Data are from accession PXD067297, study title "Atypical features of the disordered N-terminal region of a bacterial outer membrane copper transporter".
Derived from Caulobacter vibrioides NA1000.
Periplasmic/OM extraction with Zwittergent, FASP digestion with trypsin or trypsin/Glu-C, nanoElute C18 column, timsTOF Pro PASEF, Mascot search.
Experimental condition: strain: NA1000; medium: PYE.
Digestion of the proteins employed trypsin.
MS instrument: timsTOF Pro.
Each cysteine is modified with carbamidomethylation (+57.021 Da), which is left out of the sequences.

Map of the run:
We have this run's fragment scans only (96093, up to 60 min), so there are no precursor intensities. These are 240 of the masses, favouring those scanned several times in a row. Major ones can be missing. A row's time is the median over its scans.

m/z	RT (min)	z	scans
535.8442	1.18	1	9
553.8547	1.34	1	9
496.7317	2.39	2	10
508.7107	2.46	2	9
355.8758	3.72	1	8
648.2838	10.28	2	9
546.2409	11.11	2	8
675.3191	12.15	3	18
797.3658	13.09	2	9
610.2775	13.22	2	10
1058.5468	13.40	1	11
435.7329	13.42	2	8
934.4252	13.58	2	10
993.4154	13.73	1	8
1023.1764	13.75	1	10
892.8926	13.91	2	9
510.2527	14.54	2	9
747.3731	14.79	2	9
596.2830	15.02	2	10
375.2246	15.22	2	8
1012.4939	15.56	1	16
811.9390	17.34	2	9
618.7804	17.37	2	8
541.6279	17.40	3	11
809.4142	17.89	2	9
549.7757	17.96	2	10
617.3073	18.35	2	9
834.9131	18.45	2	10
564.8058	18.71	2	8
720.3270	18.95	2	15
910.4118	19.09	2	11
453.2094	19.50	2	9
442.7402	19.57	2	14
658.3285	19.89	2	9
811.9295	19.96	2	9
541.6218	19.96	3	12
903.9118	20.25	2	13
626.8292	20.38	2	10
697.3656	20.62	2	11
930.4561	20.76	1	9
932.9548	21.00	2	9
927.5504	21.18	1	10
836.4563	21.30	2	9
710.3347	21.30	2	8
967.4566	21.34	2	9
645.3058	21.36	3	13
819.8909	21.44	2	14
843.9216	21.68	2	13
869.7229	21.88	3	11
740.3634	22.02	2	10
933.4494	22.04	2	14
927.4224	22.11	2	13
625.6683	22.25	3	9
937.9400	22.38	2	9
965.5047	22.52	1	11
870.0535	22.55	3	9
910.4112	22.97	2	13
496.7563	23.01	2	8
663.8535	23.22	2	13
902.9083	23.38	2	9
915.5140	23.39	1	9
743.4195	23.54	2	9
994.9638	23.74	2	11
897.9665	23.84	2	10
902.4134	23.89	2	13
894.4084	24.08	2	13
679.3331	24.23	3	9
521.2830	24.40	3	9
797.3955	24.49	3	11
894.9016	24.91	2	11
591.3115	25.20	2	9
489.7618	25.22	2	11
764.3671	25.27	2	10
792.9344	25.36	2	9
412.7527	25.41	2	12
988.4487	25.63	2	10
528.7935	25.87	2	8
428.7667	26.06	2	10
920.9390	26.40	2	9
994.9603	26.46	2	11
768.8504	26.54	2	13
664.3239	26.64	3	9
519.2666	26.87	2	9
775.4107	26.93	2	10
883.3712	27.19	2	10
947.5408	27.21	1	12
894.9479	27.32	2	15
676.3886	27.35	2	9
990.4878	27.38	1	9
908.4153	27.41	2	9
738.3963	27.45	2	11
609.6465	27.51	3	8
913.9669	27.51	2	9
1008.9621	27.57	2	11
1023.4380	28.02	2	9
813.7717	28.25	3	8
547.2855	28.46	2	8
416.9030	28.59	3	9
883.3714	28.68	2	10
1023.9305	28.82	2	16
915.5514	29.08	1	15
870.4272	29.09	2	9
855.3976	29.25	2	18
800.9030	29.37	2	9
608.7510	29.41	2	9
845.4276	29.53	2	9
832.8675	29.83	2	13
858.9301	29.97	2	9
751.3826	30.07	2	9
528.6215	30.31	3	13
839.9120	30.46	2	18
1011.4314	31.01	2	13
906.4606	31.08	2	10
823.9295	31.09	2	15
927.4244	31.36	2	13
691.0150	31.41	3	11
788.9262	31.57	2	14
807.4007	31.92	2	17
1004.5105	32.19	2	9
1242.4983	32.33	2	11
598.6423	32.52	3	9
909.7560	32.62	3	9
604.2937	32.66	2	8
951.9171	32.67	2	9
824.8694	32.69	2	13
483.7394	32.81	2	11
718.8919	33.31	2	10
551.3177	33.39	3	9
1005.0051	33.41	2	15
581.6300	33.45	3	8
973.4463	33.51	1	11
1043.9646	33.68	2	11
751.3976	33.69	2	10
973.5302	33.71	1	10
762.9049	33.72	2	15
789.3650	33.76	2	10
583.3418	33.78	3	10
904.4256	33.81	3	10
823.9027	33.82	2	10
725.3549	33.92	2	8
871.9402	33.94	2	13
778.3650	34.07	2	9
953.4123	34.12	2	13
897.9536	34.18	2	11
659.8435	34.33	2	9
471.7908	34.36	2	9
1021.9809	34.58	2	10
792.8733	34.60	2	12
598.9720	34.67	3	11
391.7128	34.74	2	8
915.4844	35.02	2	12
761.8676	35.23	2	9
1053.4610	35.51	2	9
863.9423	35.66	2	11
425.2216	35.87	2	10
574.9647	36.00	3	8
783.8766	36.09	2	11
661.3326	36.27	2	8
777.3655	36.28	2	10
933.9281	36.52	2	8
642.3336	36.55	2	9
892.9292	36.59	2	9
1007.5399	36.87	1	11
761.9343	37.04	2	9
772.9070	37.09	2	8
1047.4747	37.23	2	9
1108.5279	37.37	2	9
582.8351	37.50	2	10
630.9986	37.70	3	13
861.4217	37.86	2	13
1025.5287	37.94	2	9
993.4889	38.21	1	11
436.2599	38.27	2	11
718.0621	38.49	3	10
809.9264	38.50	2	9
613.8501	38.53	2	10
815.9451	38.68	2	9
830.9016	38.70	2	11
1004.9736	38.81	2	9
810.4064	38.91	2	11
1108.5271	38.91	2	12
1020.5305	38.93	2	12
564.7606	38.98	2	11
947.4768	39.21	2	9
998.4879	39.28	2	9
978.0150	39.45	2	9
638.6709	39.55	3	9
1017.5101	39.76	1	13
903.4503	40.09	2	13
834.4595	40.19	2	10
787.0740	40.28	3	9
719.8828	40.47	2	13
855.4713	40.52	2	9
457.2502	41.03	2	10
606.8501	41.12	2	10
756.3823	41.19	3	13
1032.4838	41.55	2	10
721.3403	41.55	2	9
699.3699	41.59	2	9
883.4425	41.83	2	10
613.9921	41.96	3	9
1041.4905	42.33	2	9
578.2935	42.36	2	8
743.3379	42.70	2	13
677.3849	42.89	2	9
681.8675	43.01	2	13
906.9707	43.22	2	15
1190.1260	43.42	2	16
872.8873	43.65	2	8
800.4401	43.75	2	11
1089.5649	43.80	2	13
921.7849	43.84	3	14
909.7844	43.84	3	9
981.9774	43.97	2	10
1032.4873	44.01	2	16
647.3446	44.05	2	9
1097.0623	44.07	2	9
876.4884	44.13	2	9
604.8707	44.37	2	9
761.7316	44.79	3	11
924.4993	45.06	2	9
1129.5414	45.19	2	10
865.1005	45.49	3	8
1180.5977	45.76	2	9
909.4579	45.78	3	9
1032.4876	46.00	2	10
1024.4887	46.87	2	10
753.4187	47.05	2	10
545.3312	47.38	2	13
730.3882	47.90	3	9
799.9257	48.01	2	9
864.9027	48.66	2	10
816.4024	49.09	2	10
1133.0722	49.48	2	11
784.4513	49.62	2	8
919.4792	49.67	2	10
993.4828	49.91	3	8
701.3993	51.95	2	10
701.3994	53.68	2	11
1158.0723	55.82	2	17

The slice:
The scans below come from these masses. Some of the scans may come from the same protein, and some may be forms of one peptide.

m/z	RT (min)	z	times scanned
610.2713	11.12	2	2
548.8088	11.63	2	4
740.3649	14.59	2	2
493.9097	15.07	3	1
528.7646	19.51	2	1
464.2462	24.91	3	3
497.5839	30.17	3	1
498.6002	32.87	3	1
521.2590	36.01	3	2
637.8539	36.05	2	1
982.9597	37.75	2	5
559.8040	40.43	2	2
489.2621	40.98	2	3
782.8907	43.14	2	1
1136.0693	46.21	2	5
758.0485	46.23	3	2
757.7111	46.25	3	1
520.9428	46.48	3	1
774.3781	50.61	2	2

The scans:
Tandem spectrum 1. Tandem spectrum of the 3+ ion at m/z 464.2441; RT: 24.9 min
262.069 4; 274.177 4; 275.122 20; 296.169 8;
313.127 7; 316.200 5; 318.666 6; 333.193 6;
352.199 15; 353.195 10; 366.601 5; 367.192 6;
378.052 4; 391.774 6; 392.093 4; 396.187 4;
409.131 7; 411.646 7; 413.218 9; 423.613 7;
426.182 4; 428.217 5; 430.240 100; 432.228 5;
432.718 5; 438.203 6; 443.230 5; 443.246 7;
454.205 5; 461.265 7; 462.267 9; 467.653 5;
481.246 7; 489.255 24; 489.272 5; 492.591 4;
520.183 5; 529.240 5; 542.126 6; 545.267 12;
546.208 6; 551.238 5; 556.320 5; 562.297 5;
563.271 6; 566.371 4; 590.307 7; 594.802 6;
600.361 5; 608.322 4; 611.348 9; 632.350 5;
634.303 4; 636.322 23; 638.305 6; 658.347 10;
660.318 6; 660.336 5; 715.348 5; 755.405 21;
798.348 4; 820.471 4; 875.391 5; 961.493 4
Proposed sequence: TLHHFPLDPASR - 0.99
Protein: FtsZ-localized protein A (fzlA, A0A0H3CDY2)
What each peak is: 275.122: int HH, 318.666: b5^2, 333.193: y3, 352.199: b3, 367.192: b6^2, 413.218: y4-NH3, 430.240: y4, 443.230: y8-NH3^2, 481.246: b8^2, 489.255: b4, 545.267: y5, 636.322: b5, 658.347: y6, 755.405: y7, 961.493: b8

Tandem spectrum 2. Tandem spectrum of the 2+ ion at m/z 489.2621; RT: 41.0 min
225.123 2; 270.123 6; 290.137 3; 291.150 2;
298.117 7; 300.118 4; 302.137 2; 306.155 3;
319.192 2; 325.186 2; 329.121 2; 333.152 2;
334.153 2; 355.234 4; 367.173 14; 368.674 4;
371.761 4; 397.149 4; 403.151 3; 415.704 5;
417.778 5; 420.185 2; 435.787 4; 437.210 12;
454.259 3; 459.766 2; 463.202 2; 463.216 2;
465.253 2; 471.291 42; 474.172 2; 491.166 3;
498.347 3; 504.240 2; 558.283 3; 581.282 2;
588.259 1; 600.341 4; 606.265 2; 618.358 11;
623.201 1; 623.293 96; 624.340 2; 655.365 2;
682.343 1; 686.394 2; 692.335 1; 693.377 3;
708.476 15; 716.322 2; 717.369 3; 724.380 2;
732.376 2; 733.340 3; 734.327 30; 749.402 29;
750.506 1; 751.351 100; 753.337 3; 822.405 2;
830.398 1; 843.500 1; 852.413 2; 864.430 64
Proposed sequence: LLQWFDR - 0.98
Protein: FtsZ-localized protein A (fzlA, A0A0H3CDY2)
What each peak is: 334.153: int WF, 355.234: b3, 367.173: y5-H2O^2, 420.185: y3-NH3, 437.210: y3, 606.265: y4-NH3, 623.293: y4, 733.340: y5-H2O, 734.327: y5-NH3, 751.351: y5, 864.430: y6

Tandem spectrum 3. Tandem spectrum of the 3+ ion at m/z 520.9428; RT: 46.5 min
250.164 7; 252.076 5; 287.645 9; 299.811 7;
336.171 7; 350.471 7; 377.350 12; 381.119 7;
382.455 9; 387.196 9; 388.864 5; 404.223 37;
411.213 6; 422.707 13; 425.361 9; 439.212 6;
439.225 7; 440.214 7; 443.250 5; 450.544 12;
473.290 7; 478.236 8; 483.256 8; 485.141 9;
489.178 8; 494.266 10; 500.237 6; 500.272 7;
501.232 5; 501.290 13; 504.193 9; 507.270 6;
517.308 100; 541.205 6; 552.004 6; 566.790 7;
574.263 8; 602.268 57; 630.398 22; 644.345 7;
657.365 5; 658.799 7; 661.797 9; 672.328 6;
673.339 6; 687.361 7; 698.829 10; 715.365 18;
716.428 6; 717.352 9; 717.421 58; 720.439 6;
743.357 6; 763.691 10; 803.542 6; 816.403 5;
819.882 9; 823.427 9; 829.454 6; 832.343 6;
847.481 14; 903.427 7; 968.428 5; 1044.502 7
Proposed sequence: MHLGYIESLLQTR - 0.99
Protein: FtsZ-localized protein A (fzlA, A0A0H3CDY2)
What each peak is: 387.196: y3-NH3, 404.223: y3, 411.213: a4, 422.707: b7^2, 439.212: b4, 443.250: int IESL, 517.308: y4, 602.268: b5, 630.398: y5, 687.361: a6, 715.365: b6, 717.421: y6, 829.454: y7-NH3, 1044.502: b9

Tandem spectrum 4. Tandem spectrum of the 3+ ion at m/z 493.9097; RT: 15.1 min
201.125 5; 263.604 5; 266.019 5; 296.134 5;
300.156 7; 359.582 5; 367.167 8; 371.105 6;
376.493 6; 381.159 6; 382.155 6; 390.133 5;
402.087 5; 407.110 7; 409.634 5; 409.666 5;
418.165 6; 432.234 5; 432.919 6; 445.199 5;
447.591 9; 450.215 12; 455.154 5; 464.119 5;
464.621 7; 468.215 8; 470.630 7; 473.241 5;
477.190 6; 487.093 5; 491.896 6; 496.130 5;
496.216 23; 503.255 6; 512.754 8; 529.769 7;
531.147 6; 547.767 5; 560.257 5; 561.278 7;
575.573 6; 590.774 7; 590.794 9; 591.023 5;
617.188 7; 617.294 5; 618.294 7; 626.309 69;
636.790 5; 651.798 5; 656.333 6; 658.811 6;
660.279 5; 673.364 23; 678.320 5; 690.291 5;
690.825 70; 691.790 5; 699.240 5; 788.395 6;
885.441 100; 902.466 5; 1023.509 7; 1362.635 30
Proposed sequence: VEASAHPDIAEGQR - 0.90
Protein: DUF2855 domain-containing protein (CCNA_03186, A0A0H3CCH5)
What each peak is: 201.125: a2, 296.134: int SAH, 300.156: b3, 590.794: y11^2, 617.294: y12-H2O^2, 626.309: y12^2, 656.333: y6-NH3, 673.364: y6, 690.825: y13^2, 788.395: y7, 885.441: y8, 1362.635: y13-H2O

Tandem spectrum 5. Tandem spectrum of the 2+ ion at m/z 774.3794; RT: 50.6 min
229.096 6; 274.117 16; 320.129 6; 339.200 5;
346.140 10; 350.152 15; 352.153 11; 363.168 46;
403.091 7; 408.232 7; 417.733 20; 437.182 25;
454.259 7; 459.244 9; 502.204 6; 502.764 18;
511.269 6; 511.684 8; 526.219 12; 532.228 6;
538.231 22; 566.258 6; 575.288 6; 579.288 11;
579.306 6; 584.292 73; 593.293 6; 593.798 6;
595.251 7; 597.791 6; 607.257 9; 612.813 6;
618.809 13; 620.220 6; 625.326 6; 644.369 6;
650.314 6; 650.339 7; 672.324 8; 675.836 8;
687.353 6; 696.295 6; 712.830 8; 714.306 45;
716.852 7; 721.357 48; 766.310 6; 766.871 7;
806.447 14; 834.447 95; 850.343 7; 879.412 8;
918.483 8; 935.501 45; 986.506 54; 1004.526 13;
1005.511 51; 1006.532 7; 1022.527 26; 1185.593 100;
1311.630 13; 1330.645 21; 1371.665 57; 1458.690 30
Proposed sequence: (pyro)-QRPDVAAITSYWSA - 0.99
Protein: Putative NAD(P)H nitroreductase (CCNA_02736, A0A0H3CCZ5)
What each peak is: 274.117: int WS, 350.152: int YW, 363.168: y3, 417.733: b8^2, 437.182: int SYW, 459.244: b9-H2O^2, 502.764: b10-H2O^2, 526.219: y4, 538.231: int TSYW, 579.288: b5, 584.292: b11-H2O^2, 593.293: b11^2, 593.798: b11^2+i, 595.251: y5-H2O, 650.314: b6, 696.295: y6-H2O, 714.306: y6, 721.357: b7, 806.447: a8, 834.447: b8, 918.483: b9-NH3, 935.501: b9, 1004.526: b10-H2O, 1005.511: b10-NH3, 1022.527: b10, 1185.593: b11, 1371.665: b12, 1458.690: b13

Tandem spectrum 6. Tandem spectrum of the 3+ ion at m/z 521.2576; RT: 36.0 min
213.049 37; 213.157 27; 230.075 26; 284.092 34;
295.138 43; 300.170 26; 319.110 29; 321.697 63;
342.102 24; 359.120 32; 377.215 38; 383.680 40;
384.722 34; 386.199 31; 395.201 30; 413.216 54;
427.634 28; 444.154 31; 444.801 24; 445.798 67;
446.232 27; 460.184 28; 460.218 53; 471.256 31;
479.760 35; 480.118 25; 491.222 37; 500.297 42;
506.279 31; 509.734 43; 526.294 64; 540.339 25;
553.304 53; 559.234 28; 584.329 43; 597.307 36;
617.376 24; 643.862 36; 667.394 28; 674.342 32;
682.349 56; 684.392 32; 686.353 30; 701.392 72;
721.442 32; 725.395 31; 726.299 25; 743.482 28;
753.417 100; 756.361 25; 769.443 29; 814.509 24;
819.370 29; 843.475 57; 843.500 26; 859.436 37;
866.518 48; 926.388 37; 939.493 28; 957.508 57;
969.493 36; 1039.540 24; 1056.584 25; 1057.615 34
Proposed sequence: FDNEVNGFLLHEK - 0.90
Protein: FtsZ-localized protein A (fzlA, A0A0H3CDY2)
What each peak is: 384.722: y6-H2O^2, 395.201: y3-H2O, 413.216: y3, 526.294: y4, 843.475: y7, 939.493: y8-H2O, 957.508: y8, 1039.540: y9-NH3, 1056.584: y9

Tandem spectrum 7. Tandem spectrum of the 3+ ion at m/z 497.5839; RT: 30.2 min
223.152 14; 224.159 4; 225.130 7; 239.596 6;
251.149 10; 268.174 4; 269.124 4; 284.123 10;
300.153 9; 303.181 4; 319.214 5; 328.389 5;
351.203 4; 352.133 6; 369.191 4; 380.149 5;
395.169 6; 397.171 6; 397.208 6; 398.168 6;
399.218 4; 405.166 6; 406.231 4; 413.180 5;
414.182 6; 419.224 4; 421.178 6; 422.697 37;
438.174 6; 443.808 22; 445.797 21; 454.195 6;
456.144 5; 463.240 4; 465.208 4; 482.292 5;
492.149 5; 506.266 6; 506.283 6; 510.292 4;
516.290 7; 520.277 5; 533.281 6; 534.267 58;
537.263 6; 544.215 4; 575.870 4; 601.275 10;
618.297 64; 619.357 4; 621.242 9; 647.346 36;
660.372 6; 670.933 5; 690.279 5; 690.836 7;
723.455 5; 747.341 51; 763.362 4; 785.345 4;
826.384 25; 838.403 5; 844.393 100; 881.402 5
Proposed sequence: HIPGEIPEWEQR - 0.99
Protein: Putative NAD(P)H nitroreductase (CCNA_02736, A0A0H3CCZ5)
What each peak is: 223.152: a2, 251.149: b2, 284.123: int PGE, 300.153: int GEI, 303.181: y2, 395.169: int PEW-H2O, 397.208: int IPGE, 413.180: int PEW, 414.182: y6-NH3^2, 422.697: y6^2, 534.267: b5, 601.275: y4-NH3, 618.297: y4, 619.357: a6, 647.346: b6, 747.341: y5, 826.384: y6-H2O, 844.393: y6

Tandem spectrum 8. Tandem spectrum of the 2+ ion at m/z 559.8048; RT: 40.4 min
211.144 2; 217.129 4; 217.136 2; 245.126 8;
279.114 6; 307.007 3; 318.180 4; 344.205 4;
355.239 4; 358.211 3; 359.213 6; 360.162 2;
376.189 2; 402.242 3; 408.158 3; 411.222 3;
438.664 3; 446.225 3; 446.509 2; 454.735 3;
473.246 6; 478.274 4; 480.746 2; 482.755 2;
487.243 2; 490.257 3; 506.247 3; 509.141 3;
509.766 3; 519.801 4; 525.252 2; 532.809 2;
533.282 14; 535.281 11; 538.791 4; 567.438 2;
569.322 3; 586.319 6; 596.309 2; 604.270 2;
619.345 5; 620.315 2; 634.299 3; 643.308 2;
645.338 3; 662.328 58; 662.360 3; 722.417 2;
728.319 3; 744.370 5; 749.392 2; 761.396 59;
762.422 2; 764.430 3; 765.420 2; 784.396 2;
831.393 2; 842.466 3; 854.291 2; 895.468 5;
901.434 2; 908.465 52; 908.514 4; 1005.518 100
Proposed sequence: LPFVEMQVR - 0.99
Protein: FtsZ-localized protein A (fzlA, A0A0H3CDY2)
What each peak is: 211.144: b2, 245.126: int PF, 358.211: b3, 376.189: int FVE, 402.242: y3, 446.225: y7-NH3^2, 454.735: y7^2, 533.282: y4, 586.319: b5, 662.328: y5, 744.370: y6-NH3, 761.396: y6, 908.465: y7, 1005.518: y8

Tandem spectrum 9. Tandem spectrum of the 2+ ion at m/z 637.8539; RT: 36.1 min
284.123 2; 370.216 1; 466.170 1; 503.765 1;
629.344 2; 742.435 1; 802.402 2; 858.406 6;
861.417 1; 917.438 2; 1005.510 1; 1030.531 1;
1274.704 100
Proposed sequence: RLPFVEMQVR - 0.60
Protein: FtsZ-localized protein A (fzlA, A0A0H3CDY2), if the peptide is right
What each peak is: 629.344: parent-NH3^2, 742.435: b6, 1005.510: y8, 1274.704: parent

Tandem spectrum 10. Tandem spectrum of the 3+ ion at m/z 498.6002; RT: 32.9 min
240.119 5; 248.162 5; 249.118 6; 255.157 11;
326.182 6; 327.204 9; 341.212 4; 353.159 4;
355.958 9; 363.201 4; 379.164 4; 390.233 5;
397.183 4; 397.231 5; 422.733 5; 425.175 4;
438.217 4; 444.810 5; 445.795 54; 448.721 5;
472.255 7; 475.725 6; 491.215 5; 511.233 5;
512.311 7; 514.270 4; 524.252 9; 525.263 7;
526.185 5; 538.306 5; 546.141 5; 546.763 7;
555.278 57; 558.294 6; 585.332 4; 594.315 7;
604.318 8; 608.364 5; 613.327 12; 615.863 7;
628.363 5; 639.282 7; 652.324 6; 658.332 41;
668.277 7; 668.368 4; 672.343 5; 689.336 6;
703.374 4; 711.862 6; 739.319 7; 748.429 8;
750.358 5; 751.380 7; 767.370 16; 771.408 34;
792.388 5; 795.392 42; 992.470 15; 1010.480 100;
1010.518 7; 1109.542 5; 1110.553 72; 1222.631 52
Proposed sequence: ASILVGGTHWEAPR - 0.99
Protein: DUF2855 domain-containing protein (CCNA_03186, A0A0H3CCH5)
What each peak is: 326.182: y3-NH3, 327.204: int LVGG, 353.159: int GGTH, 448.721: y7^2, 472.255: y4, 546.763: y10-NH3^2, 555.278: y10^2, 658.332: y5, 668.368: y12^2, 703.374: y13-NH3^2, 795.392: y6, 992.470: y9-H2O, 1010.480: y9, 1109.542: y10, 1222.631: b12

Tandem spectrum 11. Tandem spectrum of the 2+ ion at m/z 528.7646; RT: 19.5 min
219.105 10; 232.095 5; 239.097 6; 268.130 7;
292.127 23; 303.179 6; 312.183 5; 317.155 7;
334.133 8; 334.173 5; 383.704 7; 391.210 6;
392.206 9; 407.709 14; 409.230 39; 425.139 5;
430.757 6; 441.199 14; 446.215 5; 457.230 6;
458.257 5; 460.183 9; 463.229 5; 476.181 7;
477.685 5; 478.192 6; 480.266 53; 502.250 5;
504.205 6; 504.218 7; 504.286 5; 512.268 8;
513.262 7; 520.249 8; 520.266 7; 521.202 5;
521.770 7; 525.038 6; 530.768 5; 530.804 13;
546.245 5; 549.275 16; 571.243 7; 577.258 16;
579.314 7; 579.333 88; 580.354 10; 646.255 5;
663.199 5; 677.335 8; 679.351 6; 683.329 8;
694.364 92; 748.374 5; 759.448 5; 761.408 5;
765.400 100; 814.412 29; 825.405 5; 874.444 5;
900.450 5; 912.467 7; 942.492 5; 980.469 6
Proposed sequence: SGFADVAPHR - 0.99
Protein: DUF2855 domain-containing protein (CCNA_03186, A0A0H3CCH5)
What each peak is: 292.127: b3, 312.183: y2, 392.206: y3-NH3, 409.230: y3, 460.183: b5-H2O, 478.192: b5, 480.266: y4, 520.249: parent-NH3^2, 577.258: b6, 579.333: y5, 677.335: y6-NH3, 694.364: y6, 748.374: y7-NH3, 765.400: y7, 912.467: y8

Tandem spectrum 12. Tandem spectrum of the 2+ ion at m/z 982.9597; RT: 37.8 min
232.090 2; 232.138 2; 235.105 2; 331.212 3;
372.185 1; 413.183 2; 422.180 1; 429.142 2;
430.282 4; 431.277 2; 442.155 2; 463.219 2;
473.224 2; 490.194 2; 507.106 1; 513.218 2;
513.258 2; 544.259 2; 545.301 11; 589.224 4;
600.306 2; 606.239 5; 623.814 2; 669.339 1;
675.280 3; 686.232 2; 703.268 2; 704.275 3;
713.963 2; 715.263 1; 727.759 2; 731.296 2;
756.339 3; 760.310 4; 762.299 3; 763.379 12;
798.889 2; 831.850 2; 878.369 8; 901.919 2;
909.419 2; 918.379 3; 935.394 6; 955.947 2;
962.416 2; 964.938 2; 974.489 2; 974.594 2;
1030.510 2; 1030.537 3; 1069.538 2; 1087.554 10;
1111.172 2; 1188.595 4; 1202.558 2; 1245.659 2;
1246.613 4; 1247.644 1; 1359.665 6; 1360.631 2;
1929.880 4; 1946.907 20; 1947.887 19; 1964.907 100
Proposed sequence: none found

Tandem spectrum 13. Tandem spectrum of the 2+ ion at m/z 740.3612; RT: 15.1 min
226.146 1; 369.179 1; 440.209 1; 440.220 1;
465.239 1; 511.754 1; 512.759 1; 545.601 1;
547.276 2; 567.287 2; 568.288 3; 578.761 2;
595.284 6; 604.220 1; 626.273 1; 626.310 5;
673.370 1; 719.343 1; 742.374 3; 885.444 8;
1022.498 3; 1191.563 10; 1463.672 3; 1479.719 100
The same neutral mass as scan 4, in a different charge state and at about the same time. The peaks in common include scan 4's y6, y8 and y12^2.
Proposed sequence: VEASAHPDIAEGQR - 0.90
Protein: DUF2855 domain-containing protein (CCNA_03186, A0A0H3CCH5)
What each peak is: 369.179: b4-H2O, 440.209: b5-H2O, 511.754: y9^2, 547.276: y10^2, 567.287: a6, 595.284: b6, 626.310: y12^2, 673.370: y6, 885.444: y8, 1022.498: y9, 1479.719: parent

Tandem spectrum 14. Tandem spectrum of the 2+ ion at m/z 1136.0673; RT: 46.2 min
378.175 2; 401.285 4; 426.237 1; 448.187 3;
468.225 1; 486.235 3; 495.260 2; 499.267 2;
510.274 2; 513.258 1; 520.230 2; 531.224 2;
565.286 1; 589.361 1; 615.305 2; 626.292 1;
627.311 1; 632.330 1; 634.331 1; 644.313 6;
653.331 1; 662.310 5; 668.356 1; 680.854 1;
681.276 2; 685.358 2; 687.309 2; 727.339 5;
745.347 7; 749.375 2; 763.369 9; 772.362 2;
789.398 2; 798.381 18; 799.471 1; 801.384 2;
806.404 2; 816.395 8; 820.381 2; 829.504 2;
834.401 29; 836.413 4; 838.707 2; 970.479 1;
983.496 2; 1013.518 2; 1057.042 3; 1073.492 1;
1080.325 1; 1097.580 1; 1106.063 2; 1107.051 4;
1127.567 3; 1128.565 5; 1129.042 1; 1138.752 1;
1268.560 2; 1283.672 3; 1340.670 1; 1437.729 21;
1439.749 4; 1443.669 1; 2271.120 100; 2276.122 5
Proposed sequence: SASAMTLTAPGPNDEQLGEILR - 0.90
Protein: Putative NAD(P)H nitroreductase (CCNA_02736, A0A0H3CCZ5)
What each peak is: 401.285: y3, 448.187: b5, 531.224: b6-H2O, 644.313: b7-H2O, 662.310: b7, 745.347: b8-H2O, 763.369: b8, 806.404: a9, 816.395: b9-H2O, 834.401: b9, 970.479: b11-H2O, 1013.518: y19^2, 1057.042: y20^2, 1127.567: parent-NH3^2, 1283.672: y11, 1340.670: y12, 1437.729: y13, 1443.669: b15, 2271.120: parent

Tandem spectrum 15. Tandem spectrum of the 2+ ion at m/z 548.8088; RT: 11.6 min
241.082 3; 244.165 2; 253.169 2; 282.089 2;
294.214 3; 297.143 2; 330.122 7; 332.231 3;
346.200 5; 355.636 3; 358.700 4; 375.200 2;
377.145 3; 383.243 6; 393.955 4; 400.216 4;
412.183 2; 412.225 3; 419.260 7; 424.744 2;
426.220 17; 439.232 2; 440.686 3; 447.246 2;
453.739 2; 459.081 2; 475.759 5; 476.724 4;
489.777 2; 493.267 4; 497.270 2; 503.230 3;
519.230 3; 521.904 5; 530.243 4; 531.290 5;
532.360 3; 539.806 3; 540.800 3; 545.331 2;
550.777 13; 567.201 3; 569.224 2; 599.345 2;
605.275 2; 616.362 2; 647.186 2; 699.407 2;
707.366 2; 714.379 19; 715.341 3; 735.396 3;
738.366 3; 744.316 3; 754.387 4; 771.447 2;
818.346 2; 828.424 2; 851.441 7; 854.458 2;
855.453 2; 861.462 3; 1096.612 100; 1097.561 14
Proposed sequence: LRSEIDHVK - 0.95
Protein: Keratin, type II cytoskeletal 6A (KRT6A, P02538, Homo sapiens) (or a close relative), a common contaminant
What each peak is: 253.169: b2-NH3, 383.243: y3, 426.220: b7^2, 475.759: b8^2, 539.806: parent-H2O^2, 599.345: b5, 714.379: b6, 851.441: b7, 1096.612: parent

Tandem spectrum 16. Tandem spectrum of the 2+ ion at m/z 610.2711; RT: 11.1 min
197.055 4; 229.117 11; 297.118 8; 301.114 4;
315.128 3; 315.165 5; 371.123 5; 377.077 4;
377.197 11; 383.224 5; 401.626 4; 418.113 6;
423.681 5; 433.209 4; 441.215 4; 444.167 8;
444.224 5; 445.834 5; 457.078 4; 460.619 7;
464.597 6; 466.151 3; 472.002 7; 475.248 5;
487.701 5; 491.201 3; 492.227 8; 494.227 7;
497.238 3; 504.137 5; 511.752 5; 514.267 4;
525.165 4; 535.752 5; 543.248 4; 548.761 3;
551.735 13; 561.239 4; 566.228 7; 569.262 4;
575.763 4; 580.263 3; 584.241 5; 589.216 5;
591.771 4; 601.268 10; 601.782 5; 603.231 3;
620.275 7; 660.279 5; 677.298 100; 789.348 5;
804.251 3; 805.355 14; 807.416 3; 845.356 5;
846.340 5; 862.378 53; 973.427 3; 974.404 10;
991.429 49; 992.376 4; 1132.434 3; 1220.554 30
Proposed sequence: VEEGQGQDAMR - 0.99
Protein: DUF2855 domain-containing protein (CCNA_03186, A0A0H3CCH5)
What each peak is: 229.117: b2, 297.118: int EGQ-H2O, 301.114: int GQD, 315.128: int EGQ, 377.197: y3, 444.167: int EEGQ, 487.701: y9-NH3^2, 492.227: y4, 543.248: b5, 551.735: y10-H2O^2, 601.268: parent-H2O^2, 620.275: y5, 660.279: y6-NH3, 677.298: y6, 805.355: y7, 845.356: y8-NH3, 862.378: y8, 973.427: y9-H2O, 974.404: y9-NH3, 991.429: y9

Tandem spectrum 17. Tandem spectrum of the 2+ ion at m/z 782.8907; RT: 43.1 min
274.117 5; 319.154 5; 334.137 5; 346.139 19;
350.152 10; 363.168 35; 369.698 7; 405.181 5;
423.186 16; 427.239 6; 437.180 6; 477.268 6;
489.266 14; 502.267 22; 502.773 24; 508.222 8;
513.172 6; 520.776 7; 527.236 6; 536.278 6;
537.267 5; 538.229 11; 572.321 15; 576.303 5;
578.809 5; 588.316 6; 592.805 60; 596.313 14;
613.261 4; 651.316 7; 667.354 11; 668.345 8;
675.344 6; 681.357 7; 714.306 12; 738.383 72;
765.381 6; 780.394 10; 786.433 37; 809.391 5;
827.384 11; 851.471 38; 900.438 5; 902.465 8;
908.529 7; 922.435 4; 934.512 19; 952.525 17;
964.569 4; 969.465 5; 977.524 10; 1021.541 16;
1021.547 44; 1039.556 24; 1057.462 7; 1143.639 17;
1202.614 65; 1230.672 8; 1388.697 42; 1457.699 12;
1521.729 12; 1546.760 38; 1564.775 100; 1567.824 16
Relative to scan 5, this peptide measures about 17.02 Da heavier. Recurring here: that scan's y3 and y6. Moved by the same mass: that scan's b5 to 596.313, b7 to 738.383, b8 to 851.471, b9 to 952.525, b10 to 1039.556.
Proposed sequence: QRPDVAAITSYWSA - 0.98
Protein: Putative NAD(P)H nitroreductase (CCNA_02736, A0A0H3CCZ5)
What each peak is: 274.117: int WS, 350.152: int YW, 363.168: y3, 369.698: b7^2, 437.180: int SYW, 508.222: y4-H2O, 538.229: int TSYW, 592.805: b11-H2O^2, 596.313: b5, 613.261: y5, 667.354: b6, 714.306: y6, 738.383: b7, 809.391: y7-H2O, 827.384: y7, 851.471: b8, 934.512: b9-H2O, 952.525: b9, 969.465: y9, 1021.541: b10-H2O, 1039.556: b10, 1202.614: b11, 1388.697: b12, 1457.699: b13-H2O, 1564.775: parent
Probable second peptide in the scan: ATYSPFLPISPSTGK [z=2] - 423.186: b4, 489.266: y5, 780.394: b7, 786.433: y8, 1143.639: y11, 1230.672: y12

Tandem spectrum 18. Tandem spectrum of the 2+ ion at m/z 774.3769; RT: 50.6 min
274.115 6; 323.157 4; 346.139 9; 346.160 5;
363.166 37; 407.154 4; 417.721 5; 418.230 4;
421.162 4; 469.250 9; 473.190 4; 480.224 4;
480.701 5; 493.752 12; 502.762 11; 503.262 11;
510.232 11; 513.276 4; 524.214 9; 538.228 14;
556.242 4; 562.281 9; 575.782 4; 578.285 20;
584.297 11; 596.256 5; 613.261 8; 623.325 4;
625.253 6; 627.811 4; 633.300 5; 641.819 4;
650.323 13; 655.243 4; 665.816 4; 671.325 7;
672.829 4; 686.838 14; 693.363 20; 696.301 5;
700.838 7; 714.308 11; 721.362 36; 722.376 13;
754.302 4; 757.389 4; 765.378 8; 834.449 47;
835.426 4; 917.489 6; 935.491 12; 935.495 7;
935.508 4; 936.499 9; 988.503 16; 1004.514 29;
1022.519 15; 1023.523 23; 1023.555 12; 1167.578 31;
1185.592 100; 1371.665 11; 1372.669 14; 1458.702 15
Same precursor as scan 5 and at about the same time. Shared peaks include that scan's b8, b9, b10, b11, b12, b13, y3 and y6.
Proposed sequence: (pyro)-QRPDVAAITSYWSA - 0.99
Protein: Putative NAD(P)H nitroreductase (CCNA_02736, A0A0H3CCZ5)
What each peak is: 363.166: y3, 417.721: b8^2, 480.224: b4, 502.762: b10-H2O^2, 503.262: b10-H2O^2+i, 524.214: int SYWS, 538.228: int TSYW, 584.297: b11-H2O^2, 613.261: y5, 633.300: b6-NH3, 650.323: b6, 693.363: a7, 696.301: y6-H2O, 714.308: y6, 721.362: b7, 765.378: parent-H2O^2, 834.449: b8, 917.489: b9-H2O, 935.495: b9, 1004.514: b10-H2O, 1022.519: b10, 1167.578: b11-H2O, 1185.592: b11, 1371.665: b12, 1372.669: b12+i, 1458.702: b13

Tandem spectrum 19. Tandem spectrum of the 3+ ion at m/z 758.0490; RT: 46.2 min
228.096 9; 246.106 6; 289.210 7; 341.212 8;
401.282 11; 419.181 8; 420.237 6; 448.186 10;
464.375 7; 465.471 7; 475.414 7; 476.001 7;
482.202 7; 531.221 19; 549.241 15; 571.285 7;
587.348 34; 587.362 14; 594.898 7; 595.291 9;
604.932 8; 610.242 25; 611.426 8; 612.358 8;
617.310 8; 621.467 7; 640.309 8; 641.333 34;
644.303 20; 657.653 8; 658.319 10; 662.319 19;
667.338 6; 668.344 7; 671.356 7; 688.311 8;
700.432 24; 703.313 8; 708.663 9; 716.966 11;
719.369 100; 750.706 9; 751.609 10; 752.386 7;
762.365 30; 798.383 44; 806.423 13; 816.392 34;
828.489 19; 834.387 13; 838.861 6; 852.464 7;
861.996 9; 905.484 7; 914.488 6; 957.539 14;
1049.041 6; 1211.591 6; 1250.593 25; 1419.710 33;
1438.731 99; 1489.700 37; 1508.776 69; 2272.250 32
Proposed sequence: SASAMTLTAPGPNDEQLGEILR isolated at M+1 - 0.99
Protein: Putative NAD(P)H nitroreductase (CCNA_02736, A0A0H3CCZ5)
What each peak is: 228.096: b3-H2O, 246.106: b3, 401.282: y3, 448.186: b5, 531.221: b6-H2O, 549.241: b6, 587.348: y5, 610.242: int PGPNDE, 644.303: b7-H2O, 662.319: b7, 700.432: y6, 719.369: y13^2, 816.392: b9-H2O, 828.489: y7, 834.387: b9, 957.539: y8, 1419.710: y13-H2O, 1508.776: y14

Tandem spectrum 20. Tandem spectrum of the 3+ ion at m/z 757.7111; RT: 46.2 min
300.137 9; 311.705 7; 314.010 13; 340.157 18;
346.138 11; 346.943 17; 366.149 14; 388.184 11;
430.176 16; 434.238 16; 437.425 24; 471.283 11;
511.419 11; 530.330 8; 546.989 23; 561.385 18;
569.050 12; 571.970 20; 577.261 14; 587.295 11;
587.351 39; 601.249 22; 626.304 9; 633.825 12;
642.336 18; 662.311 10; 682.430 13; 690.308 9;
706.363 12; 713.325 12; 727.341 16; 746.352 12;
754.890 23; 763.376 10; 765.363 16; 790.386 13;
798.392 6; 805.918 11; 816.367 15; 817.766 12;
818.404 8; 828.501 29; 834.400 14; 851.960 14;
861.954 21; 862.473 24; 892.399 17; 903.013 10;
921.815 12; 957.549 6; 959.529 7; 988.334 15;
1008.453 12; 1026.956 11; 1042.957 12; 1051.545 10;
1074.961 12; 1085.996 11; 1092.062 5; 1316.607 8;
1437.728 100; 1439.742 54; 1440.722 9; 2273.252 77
The same neutral mass as scan 14, at another charge and at about the same time. Shared peaks include scan 14's b7, b8, b9 and y13.
Proposed sequence: SASAMTLTAPGPNDEQLGEILR - 0.90
Protein: Putative NAD(P)H nitroreductase (CCNA_02736, A0A0H3CCZ5)
What each peak is: 430.176: b5-H2O, 530.330: y4, 587.351: y5, 633.825: y11-NH3^2, 642.336: y11^2, 662.311: b7, 682.430: y6-H2O, 754.890: y14^2, 763.376: b8, 828.501: y7, 834.400: b9, 861.954: y16^2, 957.549: y8, 1437.728: y13

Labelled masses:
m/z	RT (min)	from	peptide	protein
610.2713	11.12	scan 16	VEEGQGQDAMR	DUF2855 domain-containing protein (A0A0H3CCH5)
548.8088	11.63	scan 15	LRSEIDHVK	KRT6A of Homo sapiens (or a close relative), a contaminant
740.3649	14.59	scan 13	VEASAHPDIAEGQR	DUF2855 domain-containing protein (A0A0H3CCH5)
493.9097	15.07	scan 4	VEASAHPDIAEGQR	DUF2855 domain-containing protein (A0A0H3CCH5)
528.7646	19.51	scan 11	SGFADVAPHR	DUF2855 domain-containing protein (A0A0H3CCH5)
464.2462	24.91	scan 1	TLHHFPLDPASR	fzlA
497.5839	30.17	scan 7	HIPGEIPEWEQR	Putative NAD(P)H nitroreductase (A0A0H3CCZ5)
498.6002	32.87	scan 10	ASILVGGTHWEAPR	DUF2855 domain-containing protein (A0A0H3CCH5)
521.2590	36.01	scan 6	FDNEVNGFLLHEK	fzlA
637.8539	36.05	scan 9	RLPFVEMQVR (uncertain)	fzlA, if the peptide is right
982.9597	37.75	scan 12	unassigned	-
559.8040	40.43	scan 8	LPFVEMQVR	fzlA
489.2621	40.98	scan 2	LLQWFDR	fzlA
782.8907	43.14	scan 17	QRPDVAAITSYWSA	Putative NAD(P)H nitroreductase (A0A0H3CCZ5)
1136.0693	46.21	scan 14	SASAMTLTAPGPNDEQLGEILR	Putative NAD(P)H nitroreductase (A0A0H3CCZ5)
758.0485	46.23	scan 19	SASAMTLTAPGPNDEQLGEILR isolated at M+1	Putative NAD(P)H nitroreductase (A0A0H3CCZ5)
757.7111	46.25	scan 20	SASAMTLTAPGPNDEQLGEILR	Putative NAD(P)H nitroreductase (A0A0H3CCZ5)
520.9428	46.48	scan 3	MHLGYIESLLQTR	fzlA
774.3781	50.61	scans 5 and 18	(pyro)-QRPDVAAITSYWSA	Putative NAD(P)H nitroreductase (A0A0H3CCZ5)

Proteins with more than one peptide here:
- Scans 1, 2, 3, 6 and 8: 5 peptides of FtsZ-localized protein A (fzlA, A0A0H3CDY2). These scans cover residues 6-17, 28-36, 100-106, 108-120 and 145-157 of its 228 residues. Scan 9 may belong here too.
- Scans 4, 10, 11, 13 and 16: 4 peptides of DUF2855 domain-containing protein (CCNA_03186, A0A0H3CCH5). These scans cover residues 96-109, 129-138, 275-288 and 340-350 of its 371 residues.
- Scans 5, 7, 14, 17, 18, 19 and 20: 3 peptides of Putative NAD(P)H nitroreductase (CCNA_02736, A0A0H3CCZ5). These scans cover residues 32-53, 117-128 and 191-204 of its 204 residues.